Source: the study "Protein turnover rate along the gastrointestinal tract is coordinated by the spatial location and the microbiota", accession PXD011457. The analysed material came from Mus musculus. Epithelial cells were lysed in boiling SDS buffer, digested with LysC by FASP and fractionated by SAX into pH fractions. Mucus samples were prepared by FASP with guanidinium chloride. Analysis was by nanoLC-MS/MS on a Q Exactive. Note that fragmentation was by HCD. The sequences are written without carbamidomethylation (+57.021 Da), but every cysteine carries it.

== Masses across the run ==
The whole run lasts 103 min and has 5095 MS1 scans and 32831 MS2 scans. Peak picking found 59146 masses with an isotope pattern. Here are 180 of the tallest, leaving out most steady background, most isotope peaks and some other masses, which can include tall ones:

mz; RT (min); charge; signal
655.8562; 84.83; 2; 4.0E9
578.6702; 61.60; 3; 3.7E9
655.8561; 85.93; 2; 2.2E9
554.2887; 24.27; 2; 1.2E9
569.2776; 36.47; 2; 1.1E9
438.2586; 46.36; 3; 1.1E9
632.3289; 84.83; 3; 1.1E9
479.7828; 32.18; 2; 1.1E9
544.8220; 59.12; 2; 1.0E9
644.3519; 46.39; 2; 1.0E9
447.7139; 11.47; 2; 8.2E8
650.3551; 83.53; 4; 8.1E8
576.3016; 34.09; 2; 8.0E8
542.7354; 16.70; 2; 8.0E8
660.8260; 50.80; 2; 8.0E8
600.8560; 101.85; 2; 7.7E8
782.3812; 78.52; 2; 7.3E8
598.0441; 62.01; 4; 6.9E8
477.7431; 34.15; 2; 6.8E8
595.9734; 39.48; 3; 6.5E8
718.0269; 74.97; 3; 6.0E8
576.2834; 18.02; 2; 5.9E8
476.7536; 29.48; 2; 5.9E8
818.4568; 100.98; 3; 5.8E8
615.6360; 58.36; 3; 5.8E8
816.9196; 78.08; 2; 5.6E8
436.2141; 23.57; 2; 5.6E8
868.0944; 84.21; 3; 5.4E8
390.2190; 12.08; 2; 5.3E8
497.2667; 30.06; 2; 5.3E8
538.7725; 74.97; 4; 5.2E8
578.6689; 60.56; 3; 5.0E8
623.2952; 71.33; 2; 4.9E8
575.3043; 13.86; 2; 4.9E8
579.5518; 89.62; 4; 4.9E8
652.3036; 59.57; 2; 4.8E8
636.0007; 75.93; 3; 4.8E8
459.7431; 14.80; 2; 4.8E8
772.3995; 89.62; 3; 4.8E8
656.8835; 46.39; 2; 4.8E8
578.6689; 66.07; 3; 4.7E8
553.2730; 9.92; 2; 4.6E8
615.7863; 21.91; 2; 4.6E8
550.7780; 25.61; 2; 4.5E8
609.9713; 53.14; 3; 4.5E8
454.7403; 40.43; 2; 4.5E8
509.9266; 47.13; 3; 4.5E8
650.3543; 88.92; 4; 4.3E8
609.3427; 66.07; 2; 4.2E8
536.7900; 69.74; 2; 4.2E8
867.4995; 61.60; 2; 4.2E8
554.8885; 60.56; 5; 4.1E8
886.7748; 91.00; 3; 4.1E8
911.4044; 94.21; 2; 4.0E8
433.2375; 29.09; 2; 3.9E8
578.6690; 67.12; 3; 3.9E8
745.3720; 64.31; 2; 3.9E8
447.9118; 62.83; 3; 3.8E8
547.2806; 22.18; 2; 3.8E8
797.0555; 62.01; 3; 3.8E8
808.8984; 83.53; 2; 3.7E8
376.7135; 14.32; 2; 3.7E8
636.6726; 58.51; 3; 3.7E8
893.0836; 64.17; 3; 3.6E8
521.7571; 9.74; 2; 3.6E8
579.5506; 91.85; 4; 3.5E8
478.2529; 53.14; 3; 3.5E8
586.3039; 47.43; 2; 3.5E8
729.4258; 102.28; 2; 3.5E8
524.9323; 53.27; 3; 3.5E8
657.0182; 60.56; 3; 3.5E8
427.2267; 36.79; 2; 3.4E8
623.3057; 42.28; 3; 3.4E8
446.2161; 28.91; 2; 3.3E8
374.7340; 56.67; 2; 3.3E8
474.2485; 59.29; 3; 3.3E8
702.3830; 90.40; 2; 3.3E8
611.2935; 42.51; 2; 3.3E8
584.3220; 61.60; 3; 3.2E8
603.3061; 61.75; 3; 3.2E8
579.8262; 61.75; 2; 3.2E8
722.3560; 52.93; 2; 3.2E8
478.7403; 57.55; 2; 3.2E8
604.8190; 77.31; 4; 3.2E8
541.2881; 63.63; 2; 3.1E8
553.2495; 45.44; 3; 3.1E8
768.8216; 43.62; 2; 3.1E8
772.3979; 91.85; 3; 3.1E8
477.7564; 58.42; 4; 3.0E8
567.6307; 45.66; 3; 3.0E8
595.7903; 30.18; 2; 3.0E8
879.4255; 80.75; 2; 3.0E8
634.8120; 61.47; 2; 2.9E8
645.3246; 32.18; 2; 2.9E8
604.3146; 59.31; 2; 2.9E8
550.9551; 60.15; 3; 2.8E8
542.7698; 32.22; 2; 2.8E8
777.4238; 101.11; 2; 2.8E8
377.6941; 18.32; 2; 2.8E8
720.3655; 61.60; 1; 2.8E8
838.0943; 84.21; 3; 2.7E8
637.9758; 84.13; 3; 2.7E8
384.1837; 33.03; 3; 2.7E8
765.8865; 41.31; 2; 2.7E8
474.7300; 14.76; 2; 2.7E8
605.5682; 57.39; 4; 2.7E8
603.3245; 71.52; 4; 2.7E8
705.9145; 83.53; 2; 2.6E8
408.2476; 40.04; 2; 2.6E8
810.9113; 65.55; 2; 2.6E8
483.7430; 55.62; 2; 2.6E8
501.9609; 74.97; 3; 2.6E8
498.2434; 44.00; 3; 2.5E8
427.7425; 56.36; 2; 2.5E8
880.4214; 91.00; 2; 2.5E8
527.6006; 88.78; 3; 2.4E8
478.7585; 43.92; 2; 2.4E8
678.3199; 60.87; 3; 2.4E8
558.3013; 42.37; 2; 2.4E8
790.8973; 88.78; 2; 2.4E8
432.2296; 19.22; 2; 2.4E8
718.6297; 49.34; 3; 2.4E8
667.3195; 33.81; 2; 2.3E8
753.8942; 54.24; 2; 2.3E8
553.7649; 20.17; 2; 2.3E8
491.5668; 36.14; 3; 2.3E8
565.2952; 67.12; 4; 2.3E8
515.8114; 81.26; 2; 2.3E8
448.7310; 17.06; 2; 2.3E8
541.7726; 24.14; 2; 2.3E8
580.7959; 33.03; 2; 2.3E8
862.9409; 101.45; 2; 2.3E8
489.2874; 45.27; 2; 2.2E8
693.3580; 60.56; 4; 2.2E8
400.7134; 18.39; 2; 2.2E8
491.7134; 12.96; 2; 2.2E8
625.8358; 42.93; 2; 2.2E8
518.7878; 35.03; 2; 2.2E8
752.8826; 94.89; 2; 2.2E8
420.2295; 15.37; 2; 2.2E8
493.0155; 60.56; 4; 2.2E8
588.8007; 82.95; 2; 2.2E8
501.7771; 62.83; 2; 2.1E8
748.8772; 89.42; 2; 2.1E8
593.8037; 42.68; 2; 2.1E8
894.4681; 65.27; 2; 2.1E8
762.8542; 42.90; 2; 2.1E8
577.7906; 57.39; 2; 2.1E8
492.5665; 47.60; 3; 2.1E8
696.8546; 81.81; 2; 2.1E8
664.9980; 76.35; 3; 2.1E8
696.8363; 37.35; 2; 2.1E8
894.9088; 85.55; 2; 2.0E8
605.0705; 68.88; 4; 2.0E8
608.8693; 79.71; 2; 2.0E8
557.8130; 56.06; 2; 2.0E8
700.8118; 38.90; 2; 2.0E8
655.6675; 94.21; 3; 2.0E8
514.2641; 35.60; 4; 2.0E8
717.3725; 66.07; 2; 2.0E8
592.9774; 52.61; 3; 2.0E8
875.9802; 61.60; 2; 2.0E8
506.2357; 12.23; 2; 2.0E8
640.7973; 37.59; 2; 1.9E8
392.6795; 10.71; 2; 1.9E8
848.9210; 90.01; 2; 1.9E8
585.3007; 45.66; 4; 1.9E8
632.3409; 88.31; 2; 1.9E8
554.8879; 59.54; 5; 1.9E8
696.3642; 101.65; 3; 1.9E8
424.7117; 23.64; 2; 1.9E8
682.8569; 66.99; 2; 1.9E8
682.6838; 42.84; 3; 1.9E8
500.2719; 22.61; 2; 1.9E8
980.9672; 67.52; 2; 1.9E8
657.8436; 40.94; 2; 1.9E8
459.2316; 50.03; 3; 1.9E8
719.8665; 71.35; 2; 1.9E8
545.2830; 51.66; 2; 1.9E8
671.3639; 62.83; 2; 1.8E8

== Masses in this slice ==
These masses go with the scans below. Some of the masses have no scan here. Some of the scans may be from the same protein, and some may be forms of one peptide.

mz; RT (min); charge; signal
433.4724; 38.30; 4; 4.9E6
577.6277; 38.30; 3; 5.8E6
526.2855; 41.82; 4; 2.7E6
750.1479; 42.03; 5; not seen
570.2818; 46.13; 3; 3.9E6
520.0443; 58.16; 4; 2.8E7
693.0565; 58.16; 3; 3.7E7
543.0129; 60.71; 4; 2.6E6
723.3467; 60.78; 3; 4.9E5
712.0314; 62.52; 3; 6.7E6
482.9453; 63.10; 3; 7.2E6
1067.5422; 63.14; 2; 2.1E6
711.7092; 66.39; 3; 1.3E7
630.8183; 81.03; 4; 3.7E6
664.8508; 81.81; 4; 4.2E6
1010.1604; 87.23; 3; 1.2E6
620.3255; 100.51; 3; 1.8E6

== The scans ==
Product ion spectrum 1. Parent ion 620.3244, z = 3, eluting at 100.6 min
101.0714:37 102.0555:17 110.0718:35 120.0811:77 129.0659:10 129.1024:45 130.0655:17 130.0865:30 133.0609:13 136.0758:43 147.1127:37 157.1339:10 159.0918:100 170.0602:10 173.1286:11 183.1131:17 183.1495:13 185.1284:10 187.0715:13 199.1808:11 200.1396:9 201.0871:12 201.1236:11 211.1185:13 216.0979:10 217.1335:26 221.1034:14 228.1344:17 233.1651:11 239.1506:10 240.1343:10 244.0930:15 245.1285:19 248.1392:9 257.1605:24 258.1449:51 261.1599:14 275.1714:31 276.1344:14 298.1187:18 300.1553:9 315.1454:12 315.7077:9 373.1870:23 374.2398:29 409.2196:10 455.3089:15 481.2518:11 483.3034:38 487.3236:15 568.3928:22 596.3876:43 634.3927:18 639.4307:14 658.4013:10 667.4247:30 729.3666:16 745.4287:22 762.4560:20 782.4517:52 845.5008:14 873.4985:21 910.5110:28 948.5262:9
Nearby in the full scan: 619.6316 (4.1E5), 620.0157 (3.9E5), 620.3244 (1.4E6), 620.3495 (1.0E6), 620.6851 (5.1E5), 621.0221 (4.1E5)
First choice: not identified

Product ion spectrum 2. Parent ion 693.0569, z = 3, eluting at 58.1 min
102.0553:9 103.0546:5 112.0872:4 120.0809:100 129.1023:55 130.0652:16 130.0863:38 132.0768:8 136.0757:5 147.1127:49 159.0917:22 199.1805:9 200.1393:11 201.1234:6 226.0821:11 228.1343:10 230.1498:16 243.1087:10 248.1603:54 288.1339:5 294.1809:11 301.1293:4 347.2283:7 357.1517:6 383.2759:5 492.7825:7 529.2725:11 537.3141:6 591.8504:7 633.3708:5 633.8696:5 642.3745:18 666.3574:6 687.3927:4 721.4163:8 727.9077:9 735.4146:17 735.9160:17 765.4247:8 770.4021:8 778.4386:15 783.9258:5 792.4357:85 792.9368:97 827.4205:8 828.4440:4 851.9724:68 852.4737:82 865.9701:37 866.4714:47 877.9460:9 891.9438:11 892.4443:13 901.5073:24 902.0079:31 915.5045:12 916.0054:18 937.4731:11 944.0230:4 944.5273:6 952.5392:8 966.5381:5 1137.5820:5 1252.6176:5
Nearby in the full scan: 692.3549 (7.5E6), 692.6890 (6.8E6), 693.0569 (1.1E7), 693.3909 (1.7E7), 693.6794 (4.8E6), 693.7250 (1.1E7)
First choice: LLRSQTERVVTWNFVTK
Match confidence: confident, 99%
Protein: Cell surface A33 antigen (Gpa33, Q9JKA5)
Fragment assignments: imm E 102.0553; imm R-NH3 112.0872; imm F 120.0809; y1-H2O 129.1023; y1-NH3 130.0863; y1 147.1127; imm W 159.0917; a2 199.1805; internal VT 201.1234; y2-H2O 230.1498; y2 248.1603; internal TW 288.1339; internal WN 301.1293; y3 347.2283; b3 383.2759; b8^2 492.7825; b10^2 591.8504; b11-H2O^2 633.3708; b11-H2O^2 isotope 633.8696; b11^2 642.3745; b12^2 735.4146; b12^2 isotope 735.9160; b13-NH3^2 783.9258; b13^2 792.4357; b13^2 isotope 792.9368; b14^2 865.9701; b14^2 isotope 866.4714; b15^2 915.5045; b15^2 isotope 916.0054; b8-H2O 966.5381

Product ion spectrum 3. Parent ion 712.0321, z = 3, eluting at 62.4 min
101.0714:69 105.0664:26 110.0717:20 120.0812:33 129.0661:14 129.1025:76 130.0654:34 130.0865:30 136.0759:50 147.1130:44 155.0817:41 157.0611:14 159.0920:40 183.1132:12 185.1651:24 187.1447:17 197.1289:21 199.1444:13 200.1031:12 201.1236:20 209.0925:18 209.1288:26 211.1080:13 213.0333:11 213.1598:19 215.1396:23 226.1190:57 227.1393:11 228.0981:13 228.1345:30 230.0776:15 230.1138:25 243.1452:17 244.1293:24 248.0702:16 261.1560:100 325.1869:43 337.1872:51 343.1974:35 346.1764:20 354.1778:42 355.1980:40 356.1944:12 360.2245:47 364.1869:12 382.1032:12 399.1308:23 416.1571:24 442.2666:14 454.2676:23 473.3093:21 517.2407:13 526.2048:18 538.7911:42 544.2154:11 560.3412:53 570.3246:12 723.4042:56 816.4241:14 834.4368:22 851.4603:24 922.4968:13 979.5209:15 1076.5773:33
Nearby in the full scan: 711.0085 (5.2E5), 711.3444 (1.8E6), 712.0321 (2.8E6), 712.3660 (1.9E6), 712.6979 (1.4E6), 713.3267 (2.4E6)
First choice: FLVLSFCLAQYSKWENK picked at isotope +1
Match confidence: possible, 45%
Competing matches: SLQLLMDRVDEMSQDIIK - unlikely, 15%
The fragments do not clearly separate these candidates.
Protein: Uncharacterized protein (Hoxa3, Q8BQ49), if the peptide is right
Fragment assignments for the first candidate: imm Q 101.0714; imm F 120.0812; y1-H2O 129.1025; y1-NH3 130.0865; imm Y 136.0759; y1 147.1130; imm W 159.0920; b2-H2O 243.1452; y2-NH3 244.1293; b2 261.1560; b3 360.2245; b4 473.3093; b5 560.3412

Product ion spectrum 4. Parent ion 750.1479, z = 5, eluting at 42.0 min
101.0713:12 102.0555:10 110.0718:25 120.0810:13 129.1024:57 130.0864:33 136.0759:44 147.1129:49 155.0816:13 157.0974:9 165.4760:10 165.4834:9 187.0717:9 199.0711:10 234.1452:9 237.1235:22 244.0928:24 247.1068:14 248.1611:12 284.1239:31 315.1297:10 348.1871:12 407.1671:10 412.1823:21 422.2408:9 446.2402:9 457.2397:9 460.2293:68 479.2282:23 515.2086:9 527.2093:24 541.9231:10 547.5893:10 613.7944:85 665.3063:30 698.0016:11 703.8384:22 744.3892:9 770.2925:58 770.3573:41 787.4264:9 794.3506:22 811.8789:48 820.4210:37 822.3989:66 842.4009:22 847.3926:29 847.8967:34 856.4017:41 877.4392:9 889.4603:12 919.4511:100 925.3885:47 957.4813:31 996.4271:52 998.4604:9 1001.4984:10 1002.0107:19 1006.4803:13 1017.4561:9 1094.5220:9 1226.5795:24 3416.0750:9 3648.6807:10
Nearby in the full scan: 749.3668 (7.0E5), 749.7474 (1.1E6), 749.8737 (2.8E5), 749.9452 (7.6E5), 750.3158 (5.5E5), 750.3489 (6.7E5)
First choice: LHREFHHGPDPTDTAPGEQDQDVASSPPESSFQK picked at isotope +3
Match confidence: probable, 85%
Protein: Endoplasmic reticulum resident protein 44 (Erp44, Q9D1Q6)
Fragment assignments: imm Q 101.0713; imm E 102.0555; imm H 110.0718; imm F 120.0810; y1-H2O 129.1024; y1-NH3 130.0864; y1 147.1129; internal GP 155.0816; internal GE 187.0717; internal QD 244.0928; internal PGE 284.1239; internal GEQ 315.1297; internal HGPD 407.1671; internal PGEQ 412.1823; y3 422.2408; y8^2 460.2293; internal PGEQD 527.2093; b14^3 547.5893; b10^2 613.7944; b12-H2O^2 703.8384; b13^2 770.3573; b14-H2O^2 811.8789; b6 820.4210; y7 822.3989; b15-H2O^2 847.3926; b15-H2O^2 isotope 847.8967; b15^2 856.4017; y8 919.4511; b7 957.4813; y9 1006.4803; b9-NH3 1094.5220; b10 1226.5795

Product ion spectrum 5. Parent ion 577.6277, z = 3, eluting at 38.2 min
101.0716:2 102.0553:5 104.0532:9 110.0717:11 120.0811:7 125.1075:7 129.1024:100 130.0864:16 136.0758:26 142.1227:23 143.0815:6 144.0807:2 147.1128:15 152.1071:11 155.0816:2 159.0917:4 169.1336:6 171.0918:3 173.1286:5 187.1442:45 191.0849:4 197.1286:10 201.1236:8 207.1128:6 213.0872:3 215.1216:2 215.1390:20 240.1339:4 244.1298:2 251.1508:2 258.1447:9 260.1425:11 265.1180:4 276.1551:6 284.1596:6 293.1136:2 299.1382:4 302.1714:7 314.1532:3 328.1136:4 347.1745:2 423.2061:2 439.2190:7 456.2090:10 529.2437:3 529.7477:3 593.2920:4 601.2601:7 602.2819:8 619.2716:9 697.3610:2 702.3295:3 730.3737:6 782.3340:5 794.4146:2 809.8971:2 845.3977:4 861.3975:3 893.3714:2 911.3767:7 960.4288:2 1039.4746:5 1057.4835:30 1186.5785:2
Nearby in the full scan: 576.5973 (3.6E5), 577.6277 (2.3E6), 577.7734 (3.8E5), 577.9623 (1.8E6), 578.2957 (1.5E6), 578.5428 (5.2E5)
First choice: LTLSMKPDDKYYEK
Match confidence: confident, 99%
Protein: Presequence protease, mitochondrial (Pitrm1, Q8K411)
Fragment assignments: imm E 102.0553; imm M 104.0532; y1-H2O 129.1024; y1-NH3 130.0864; imm Y 136.0758; y1 147.1128; internal LS-CO 173.1286; a2 187.1442; b2-H2O 197.1286; internal LS 201.1236; internal PD 213.0872; b2 215.1390; internal DK 244.1298; y2-H2O 258.1447; internal MK 260.1425; internal YE-CO 265.1180; y2 276.1551; internal TLS-H2O 284.1596; internal YE 293.1136; internal TLS 302.1714; internal PDD 328.1136; internal SMK 347.1745; y6^2 423.2061; y3 439.2190; internal KPDD 456.2090; y8^2 529.2437; y8^2 isotope 529.7477; y9^2 593.2920; y4 602.2819; internal PDDKY 619.2716; y11^2 702.3295; y5 730.3737; internal PDDKYY 782.3340; y6 845.3977; y7 960.4288; y8-H2O 1039.4746; y8 1057.4835

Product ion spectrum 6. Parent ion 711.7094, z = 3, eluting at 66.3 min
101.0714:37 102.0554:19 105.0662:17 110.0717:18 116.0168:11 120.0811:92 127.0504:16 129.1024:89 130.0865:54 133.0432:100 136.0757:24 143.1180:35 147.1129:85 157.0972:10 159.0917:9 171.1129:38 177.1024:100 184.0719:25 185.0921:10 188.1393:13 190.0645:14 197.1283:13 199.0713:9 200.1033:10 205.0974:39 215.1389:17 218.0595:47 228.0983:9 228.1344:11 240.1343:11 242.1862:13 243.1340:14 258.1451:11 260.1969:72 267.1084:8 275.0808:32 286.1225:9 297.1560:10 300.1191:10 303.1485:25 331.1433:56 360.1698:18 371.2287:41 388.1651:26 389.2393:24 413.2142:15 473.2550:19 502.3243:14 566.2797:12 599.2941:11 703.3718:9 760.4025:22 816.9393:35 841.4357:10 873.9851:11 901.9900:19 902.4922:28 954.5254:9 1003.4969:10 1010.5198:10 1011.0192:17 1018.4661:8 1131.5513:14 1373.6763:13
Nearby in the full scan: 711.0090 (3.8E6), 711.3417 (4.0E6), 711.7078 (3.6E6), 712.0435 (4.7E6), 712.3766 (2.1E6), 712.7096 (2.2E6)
First choice: LGCGILNYREQAQQIELK
Match confidence: confident, 99%
Protein: Presequence protease, mitochondrial (Pitrm1, Q8K411)
Fragment assignments: imm Q 101.0714; imm E 102.0554; y1-H2O 129.1024; y1-NH3 130.0865; imm C(cam) 133.0432; imm Y 136.0757; a2 143.1180; y1 147.1129; b2 171.1129; y2-H2O 242.1862; y2 260.1969; internal GCG 275.0808; a3 303.1485; b3 331.1433; a4 360.1698; y3-H2O 371.2287; b4 388.1651; y3 389.2393; y4 502.3243; y11^2 703.3718; y12^2 760.4025; y13^2 816.9393; y15^2 901.9900; y15^2 isotope 902.4922; y17^2 1010.5198; y17^2 isotope 1011.0192

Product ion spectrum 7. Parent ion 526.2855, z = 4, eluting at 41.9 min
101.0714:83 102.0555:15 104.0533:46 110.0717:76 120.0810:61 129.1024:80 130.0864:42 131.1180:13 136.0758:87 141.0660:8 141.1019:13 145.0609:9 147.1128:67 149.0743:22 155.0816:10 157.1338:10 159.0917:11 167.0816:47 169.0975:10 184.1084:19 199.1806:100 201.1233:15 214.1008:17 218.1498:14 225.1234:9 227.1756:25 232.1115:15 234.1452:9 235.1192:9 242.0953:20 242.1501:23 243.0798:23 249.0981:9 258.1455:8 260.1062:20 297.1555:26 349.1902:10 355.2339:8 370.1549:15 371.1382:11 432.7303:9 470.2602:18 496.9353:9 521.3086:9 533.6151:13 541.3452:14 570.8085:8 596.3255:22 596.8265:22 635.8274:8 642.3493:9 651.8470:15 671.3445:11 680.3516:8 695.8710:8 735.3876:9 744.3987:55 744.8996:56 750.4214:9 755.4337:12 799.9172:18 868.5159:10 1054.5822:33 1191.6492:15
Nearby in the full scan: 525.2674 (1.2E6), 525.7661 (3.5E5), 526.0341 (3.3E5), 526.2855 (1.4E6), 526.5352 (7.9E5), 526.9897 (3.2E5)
First choice: LLQMQPAQHGEIIRHMAK picked at isotope +1
Match confidence: confident, 99%
Protein: AP-3 complex subunit beta-1 (Ap3b1, Q9Z1T1)
Fragment assignments: imm Q 101.0714; imm E 102.0555; imm M 104.0533; imm H 110.0717; y1-H2O 129.1024; y1-NH3 130.0864; internal PA-CO 141.1019; y1 147.1128; internal PA 169.0975; a2 199.1806; y2-NH3 201.1233; y2 218.1498; b2 227.1756; internal QM-CO 232.1115; internal LQ 242.1501; internal QM 260.1062; internal QPA 297.1555; y3 349.1902; b3 355.2339; y10^2 596.3255; y10^2 isotope 596.8265; y5 642.3493; y12^2 695.8710; y13-H2O^2 735.3876; y13^2 744.3987; y13^2 isotope 744.8996; y6 755.4337; y7 868.5159; y9 1054.5822; y10 1191.6492

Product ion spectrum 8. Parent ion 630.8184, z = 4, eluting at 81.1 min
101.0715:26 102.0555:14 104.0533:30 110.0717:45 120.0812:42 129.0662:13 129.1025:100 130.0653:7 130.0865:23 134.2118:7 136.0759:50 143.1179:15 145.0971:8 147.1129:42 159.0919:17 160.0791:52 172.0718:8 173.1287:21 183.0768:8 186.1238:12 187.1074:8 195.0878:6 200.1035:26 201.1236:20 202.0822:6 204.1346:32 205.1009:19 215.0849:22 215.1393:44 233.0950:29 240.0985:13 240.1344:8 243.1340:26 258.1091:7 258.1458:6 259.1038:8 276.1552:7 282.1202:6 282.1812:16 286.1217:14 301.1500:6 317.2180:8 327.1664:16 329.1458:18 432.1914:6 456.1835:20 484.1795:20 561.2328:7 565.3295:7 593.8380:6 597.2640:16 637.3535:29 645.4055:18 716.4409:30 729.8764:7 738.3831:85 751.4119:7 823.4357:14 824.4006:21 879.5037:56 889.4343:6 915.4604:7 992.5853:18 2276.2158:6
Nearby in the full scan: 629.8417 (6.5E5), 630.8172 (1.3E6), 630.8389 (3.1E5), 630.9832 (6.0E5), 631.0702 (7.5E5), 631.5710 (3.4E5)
First choice: MTAQELSNGISDSGHLYAALRASK
Match confidence: confident, 99%
Protein: Presequence protease, mitochondrial (Pitrm1, Q8K411)
Fragment assignments: imm Q 101.0715; imm E 102.0555; imm M 104.0533; imm H 110.0717; y1-H2O 129.1025; y1-NH3 130.0865; imm Y 136.0759; y1 147.1129; internal NG 172.0718; internal LS-CO 173.1287; internal GH 195.0878; internal AQ 200.1035; internal LS 201.1236; internal SN 202.0822; a2 205.1009; b2-H2O 215.0849; internal EL-CO 215.1393; b2 233.0950; internal QE-H2O 240.0985; internal GIS-H2O 240.1344; internal EL 243.1340; internal QE 258.1091; internal GIS 258.1458; internal SNG 259.1038; internal SGH 282.1202; b3-H2O 286.1217; internal TAQ 301.1500; internal AQE 329.1458; b4 432.1914; b5 561.2328; y10^2 565.3295; y11^2 593.8380; y12^2 637.3535; y6 645.4055; y7 716.4409; y14-NH3^2 729.8764; y14^2 738.3831; y16^2 823.4357; y8 879.5037; y18-NH3^2 915.4604; y9 992.5853

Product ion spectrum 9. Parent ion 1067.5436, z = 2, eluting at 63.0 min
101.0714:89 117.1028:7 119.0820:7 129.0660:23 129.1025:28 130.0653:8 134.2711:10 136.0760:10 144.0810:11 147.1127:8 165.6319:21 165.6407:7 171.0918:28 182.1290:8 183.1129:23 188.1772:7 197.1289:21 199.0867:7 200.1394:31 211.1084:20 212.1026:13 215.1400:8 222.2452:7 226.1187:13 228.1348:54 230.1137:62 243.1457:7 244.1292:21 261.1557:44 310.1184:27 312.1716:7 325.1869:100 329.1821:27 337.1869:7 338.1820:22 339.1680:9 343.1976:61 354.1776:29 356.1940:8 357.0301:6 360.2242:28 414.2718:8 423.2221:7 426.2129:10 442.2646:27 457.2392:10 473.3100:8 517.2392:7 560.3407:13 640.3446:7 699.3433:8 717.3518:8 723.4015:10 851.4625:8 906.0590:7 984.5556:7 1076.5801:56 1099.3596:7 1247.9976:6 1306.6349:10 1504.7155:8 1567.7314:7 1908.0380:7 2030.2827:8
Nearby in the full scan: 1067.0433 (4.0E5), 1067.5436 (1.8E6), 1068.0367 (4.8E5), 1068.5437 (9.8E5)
First choice: FLVLSFCLAQYSKWENK picked at isotope +1
Match confidence: possible, 45%
Protein: Uncharacterized protein (Hoxa3, Q8BQ49), if the peptide is right
Fragment assignments: imm Q 101.0714; y1-H2O 129.1025; imm Y 136.0760; y1 147.1127; b2-H2O 243.1457; y2-NH3 244.1292; b2 261.1557; b3 360.2242; b4 473.3100; b5 560.3407

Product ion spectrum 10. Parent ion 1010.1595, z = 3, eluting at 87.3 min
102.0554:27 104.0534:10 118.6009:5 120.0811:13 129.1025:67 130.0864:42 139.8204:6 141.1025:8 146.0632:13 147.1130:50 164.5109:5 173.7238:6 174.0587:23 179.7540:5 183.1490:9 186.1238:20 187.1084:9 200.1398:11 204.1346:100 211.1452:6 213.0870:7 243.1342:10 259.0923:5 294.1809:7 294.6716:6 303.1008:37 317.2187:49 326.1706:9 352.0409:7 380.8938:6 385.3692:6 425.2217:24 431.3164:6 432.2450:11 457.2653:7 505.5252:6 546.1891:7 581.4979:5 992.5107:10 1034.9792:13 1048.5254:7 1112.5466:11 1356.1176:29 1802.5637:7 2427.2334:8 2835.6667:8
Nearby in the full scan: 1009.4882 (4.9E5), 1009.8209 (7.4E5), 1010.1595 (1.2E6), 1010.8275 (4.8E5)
First choice: not identified

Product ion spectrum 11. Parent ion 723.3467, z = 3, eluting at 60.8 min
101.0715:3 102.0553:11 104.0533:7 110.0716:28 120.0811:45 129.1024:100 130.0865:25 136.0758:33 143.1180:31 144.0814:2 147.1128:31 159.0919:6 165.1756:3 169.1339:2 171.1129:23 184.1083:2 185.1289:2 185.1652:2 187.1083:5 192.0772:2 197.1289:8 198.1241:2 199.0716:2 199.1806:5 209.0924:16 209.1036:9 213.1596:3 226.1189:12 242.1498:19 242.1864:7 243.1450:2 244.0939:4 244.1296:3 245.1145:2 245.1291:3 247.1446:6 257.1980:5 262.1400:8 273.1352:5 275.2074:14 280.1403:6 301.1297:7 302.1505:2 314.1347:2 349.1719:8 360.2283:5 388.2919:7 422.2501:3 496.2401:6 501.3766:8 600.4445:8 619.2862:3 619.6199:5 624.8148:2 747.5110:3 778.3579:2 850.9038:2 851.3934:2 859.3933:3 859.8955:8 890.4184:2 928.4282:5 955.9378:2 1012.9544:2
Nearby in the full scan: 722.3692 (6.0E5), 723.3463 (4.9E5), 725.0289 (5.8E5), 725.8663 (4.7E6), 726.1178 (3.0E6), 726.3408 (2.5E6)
First choice: GLAAHYCFPRQPCIFSDK picked at isotope +1
Match confidence: probable, 85%
Protein: AP-3 complex subunit beta-1 (Ap3b1, Q9Z1T1)
Fragment assignments: imm Q 101.0715; imm H 110.0716; imm F 120.0811; y1-H2O 129.1024; y1-NH3 130.0865; imm Y 136.0758; a2 143.1180; y1 147.1128; b2 171.1129; internal LA 185.1289; internal QP-CO 198.1241; internal AH 209.1036; internal QP 226.1189; b3 242.1498; y2-H2O 244.1296; y2-NH3 245.1145; internal FP 245.1291; y2 262.1400; internal HY-CO 273.1352; internal AAH 280.1403; internal HY 301.1297; y3 349.1719; y4 496.2401; y13^2 859.3933; y13^2 isotope 859.8955

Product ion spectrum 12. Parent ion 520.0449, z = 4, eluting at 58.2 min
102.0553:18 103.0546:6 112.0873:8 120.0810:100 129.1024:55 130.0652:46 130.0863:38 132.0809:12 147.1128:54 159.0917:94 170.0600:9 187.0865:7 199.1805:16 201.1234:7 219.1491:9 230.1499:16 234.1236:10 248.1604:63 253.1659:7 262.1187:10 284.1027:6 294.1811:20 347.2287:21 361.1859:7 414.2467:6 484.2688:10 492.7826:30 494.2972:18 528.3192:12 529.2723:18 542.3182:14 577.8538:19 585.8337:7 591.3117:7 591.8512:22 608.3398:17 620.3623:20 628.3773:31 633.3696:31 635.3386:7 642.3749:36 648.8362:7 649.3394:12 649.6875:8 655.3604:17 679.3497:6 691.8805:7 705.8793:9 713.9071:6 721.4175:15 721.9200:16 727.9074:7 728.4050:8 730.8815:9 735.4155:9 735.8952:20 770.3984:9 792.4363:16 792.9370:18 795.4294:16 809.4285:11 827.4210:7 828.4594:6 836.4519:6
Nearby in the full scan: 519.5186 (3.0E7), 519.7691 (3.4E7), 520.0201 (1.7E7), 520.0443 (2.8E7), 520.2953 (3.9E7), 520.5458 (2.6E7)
Same neutral mass as scan 2, in a different charge state and at about the same time. Recurring here: scan 2's b8^2, b10^2, b11^2, b12^2, b13^2, y1, y2 and y3.
First choice: LLRSQTERVVTWNFVTK
Match confidence: confident, 99%
Protein: Cell surface A33 antigen (Gpa33, Q9JKA5)
Fragment assignments: imm E 102.0553; imm R-NH3 112.0873; imm F 120.0810; y1-H2O 129.1024; y1-NH3 130.0863; y1 147.1128; imm W 159.0917; a2 199.1805; internal VT 201.1234; y2-H2O 230.1499; internal NF-CO 234.1236; y2 248.1604; internal NF 262.1187; y3 347.2287; internal NFV 361.1859; b8-NH3^2 484.2688; b8^2 492.7826; y4 494.2972; b9^2 542.3182; y5-NH3 591.3117; b10^2 591.8512; y5 608.3398; b11-H2O^2 633.3696; b11^2 642.3749; y16^3 655.3604; b12^2 735.4155; b13^2 792.4363; b13^2 isotope 792.9370; y13-H2O^2 795.4294; b7 828.4594

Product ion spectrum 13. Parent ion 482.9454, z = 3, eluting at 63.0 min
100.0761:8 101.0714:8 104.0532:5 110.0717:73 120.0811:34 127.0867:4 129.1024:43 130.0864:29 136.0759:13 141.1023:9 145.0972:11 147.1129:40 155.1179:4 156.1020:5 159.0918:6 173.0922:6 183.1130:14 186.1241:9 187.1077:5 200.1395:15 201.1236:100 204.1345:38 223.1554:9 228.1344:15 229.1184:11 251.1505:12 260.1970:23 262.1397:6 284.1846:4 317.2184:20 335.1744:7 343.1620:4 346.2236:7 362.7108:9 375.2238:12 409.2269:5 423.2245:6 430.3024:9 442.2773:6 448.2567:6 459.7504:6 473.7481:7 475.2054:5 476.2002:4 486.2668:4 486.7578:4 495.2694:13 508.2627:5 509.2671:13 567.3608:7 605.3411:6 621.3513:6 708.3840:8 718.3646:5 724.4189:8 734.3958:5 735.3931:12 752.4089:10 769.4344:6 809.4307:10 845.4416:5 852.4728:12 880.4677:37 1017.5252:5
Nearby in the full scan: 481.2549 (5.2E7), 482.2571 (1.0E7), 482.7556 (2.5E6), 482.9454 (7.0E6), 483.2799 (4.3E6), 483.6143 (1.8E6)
First choice: ATLRYFQHLLGK
Match confidence: confident, 99%
Protein: Hypoxia up-regulated protein 1 (Hyou1, Q9JKR6)
Fragment assignments: imm Q 101.0714; imm H 110.0717; imm F 120.0811; y1-H2O 129.1024; y1-NH3 130.0864; imm Y 136.0759; a2 145.0972; y1 147.1129; b2 173.0922; y2-H2O 186.1241; y2-NH3 187.1077; y2 204.1345; internal HL-CO 223.1554; internal HL 251.1505; y5^2 284.1846; y3 317.2184; y4 430.3024; b4 442.2773; b8^2 509.2671; y5 567.3608; b5 605.3411; a6 724.4189; b6-H2O 734.3958; b6 752.4089; a7 852.4728; b7 880.4677; b8 1017.5252

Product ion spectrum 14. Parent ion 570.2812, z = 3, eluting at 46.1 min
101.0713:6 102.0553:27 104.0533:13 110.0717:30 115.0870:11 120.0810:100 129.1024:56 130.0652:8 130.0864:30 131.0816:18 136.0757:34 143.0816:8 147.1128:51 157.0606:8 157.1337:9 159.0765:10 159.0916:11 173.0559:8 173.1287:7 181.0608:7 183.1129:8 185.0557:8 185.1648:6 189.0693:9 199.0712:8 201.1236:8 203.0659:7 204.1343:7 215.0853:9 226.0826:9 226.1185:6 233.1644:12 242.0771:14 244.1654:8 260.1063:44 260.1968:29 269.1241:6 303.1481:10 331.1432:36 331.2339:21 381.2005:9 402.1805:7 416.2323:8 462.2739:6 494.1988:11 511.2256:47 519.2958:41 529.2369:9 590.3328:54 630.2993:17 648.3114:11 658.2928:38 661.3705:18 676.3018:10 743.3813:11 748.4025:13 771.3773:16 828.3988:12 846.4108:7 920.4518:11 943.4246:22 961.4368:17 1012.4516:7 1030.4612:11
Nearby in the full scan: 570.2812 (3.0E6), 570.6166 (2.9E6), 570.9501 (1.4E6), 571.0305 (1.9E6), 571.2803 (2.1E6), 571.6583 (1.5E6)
First choice: ENERFLGDSAAGMAIK
Match confidence: confident, 99%
Protein: Hypoxia up-regulated protein 1 (Hyou1, Q9JKR6)
Fragment assignments: a1 102.0553; imm M 104.0533; internal AA-CO 115.0870; imm F 120.0810; y1-H2O 129.1024; y1-NH3 130.0864; internal SA-CO 131.0816; internal AA 143.0816; y1 147.1128; internal SA 159.0765; internal GD 173.0559; internal DS-H2O 185.0557; internal GM 189.0693; internal DS 203.0659; b2-H2O 226.0826; internal AGM 260.1063; y2 260.1968; internal AAGM 331.1432; y3 331.2339; y4 462.2739; b4-H2O 511.2256; y5 519.2958; b4 529.2369; y6 590.3328; a5 648.3114; b5-H2O 658.2928; y7 661.3705; b5 676.3018; y8 748.4025; b6-H2O 771.3773; b7-H2O 828.3988; b7 846.4108; y10 920.4518; b8-H2O 943.4246; b8 961.4368; b9-H2O 1030.4612

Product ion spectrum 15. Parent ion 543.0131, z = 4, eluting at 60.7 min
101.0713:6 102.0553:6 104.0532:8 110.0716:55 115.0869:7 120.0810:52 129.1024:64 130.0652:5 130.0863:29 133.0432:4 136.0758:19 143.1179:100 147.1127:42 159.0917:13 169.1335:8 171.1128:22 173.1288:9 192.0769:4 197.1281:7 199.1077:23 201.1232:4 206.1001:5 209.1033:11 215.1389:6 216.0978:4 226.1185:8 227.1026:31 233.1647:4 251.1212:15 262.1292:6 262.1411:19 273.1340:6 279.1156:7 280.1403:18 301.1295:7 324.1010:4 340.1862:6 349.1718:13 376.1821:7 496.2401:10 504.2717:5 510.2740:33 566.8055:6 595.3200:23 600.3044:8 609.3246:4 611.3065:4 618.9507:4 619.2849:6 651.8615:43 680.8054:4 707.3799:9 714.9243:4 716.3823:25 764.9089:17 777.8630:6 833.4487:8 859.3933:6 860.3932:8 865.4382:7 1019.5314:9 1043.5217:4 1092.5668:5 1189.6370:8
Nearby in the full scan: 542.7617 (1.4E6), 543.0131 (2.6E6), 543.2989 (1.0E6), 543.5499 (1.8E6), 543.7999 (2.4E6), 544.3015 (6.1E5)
First choice: GLAAHYCFPRQPCIFSDK picked at isotope +2
Match confidence: confident, 99%
Protein: AP-3 complex subunit beta-1 (Ap3b1, Q9Z1T1)
Fragment assignments: imm Q 101.0713; imm H 110.0716; imm F 120.0810; y1-H2O 129.1024; y1-NH3 130.0863; imm C(cam) 133.0432; imm Y 136.0758; a2 143.1179; y1 147.1127; b2 171.1128; internal AH 209.1033; internal QP 226.1185; y2 262.1411; internal HY-CO 273.1340; internal AAH 280.1403; internal HY 301.1295; internal YC 324.1010; y3 349.1718; y4 496.2401; y5 609.3246; y14^3 618.9507; y14^3 isotope 619.2849; y12^2 777.8630; y13^2 859.3933

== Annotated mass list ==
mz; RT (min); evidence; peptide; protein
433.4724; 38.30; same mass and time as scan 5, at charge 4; LTLSMKPDDKYYEK; Pitrm1
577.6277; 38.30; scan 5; LTLSMKPDDKYYEK; Pitrm1
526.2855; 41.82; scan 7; LLQMQPAQHGEIIRHMAK picked at isotope +1; Ap3b1
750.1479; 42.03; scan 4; LHREFHHGPDPTDTAPGEQDQDVASSPPESSFQK picked at isotope +3; Erp44
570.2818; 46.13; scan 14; ENERFLGDSAAGMAIK; Hyou1
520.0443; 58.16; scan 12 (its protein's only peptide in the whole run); LLRSQTERVVTWNFVTK; Gpa33 (rests on one peptide)
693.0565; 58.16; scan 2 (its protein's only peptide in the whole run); LLRSQTERVVTWNFVTK; Gpa33 (rests on one peptide)
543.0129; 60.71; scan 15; GLAAHYCFPRQPCIFSDK picked at isotope +2; Ap3b1
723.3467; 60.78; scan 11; GLAAHYCFPRQPCIFSDK picked at isotope +1; Ap3b1
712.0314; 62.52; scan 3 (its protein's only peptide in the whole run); FLVLSFCLAQYSKWENK picked at isotope +1 (only a guess); Hoxa3, if the peptide is right (rests on one peptide)
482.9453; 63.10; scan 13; ATLRYFQHLLGK; Hyou1
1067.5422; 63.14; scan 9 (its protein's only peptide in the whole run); FLVLSFCLAQYSKWENK picked at isotope +1 (only a guess); Hoxa3, if the peptide is right (rests on one peptide)
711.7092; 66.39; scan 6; LGCGILNYREQAQQIELK; Pitrm1
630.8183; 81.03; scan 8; MTAQELSNGISDSGHLYAALRASK; Pitrm1
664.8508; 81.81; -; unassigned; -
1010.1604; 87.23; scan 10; unassigned; -
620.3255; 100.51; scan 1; unassigned; -

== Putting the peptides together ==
- Scans 5, 6 and 8: 3 peptides of Presequence protease, mitochondrial (Pitrm1, Q8K411). These scans cover residues 500-513, 625-642 and 705-728 of its 1036 residues.
- Scans 7, 11 and 15: 2 peptides of AP-3 complex subunit beta-1 (Ap3b1, Q9Z1T1). These scans cover residues 469-486 and 892-909 of its 1105 residues.
- Scans 13 and 14: 2 peptides of Hypoxia up-regulated protein 1 (Hyou1, Q9JKR6). These scans cover residues 76-91 and 95-106 of its 999 residues.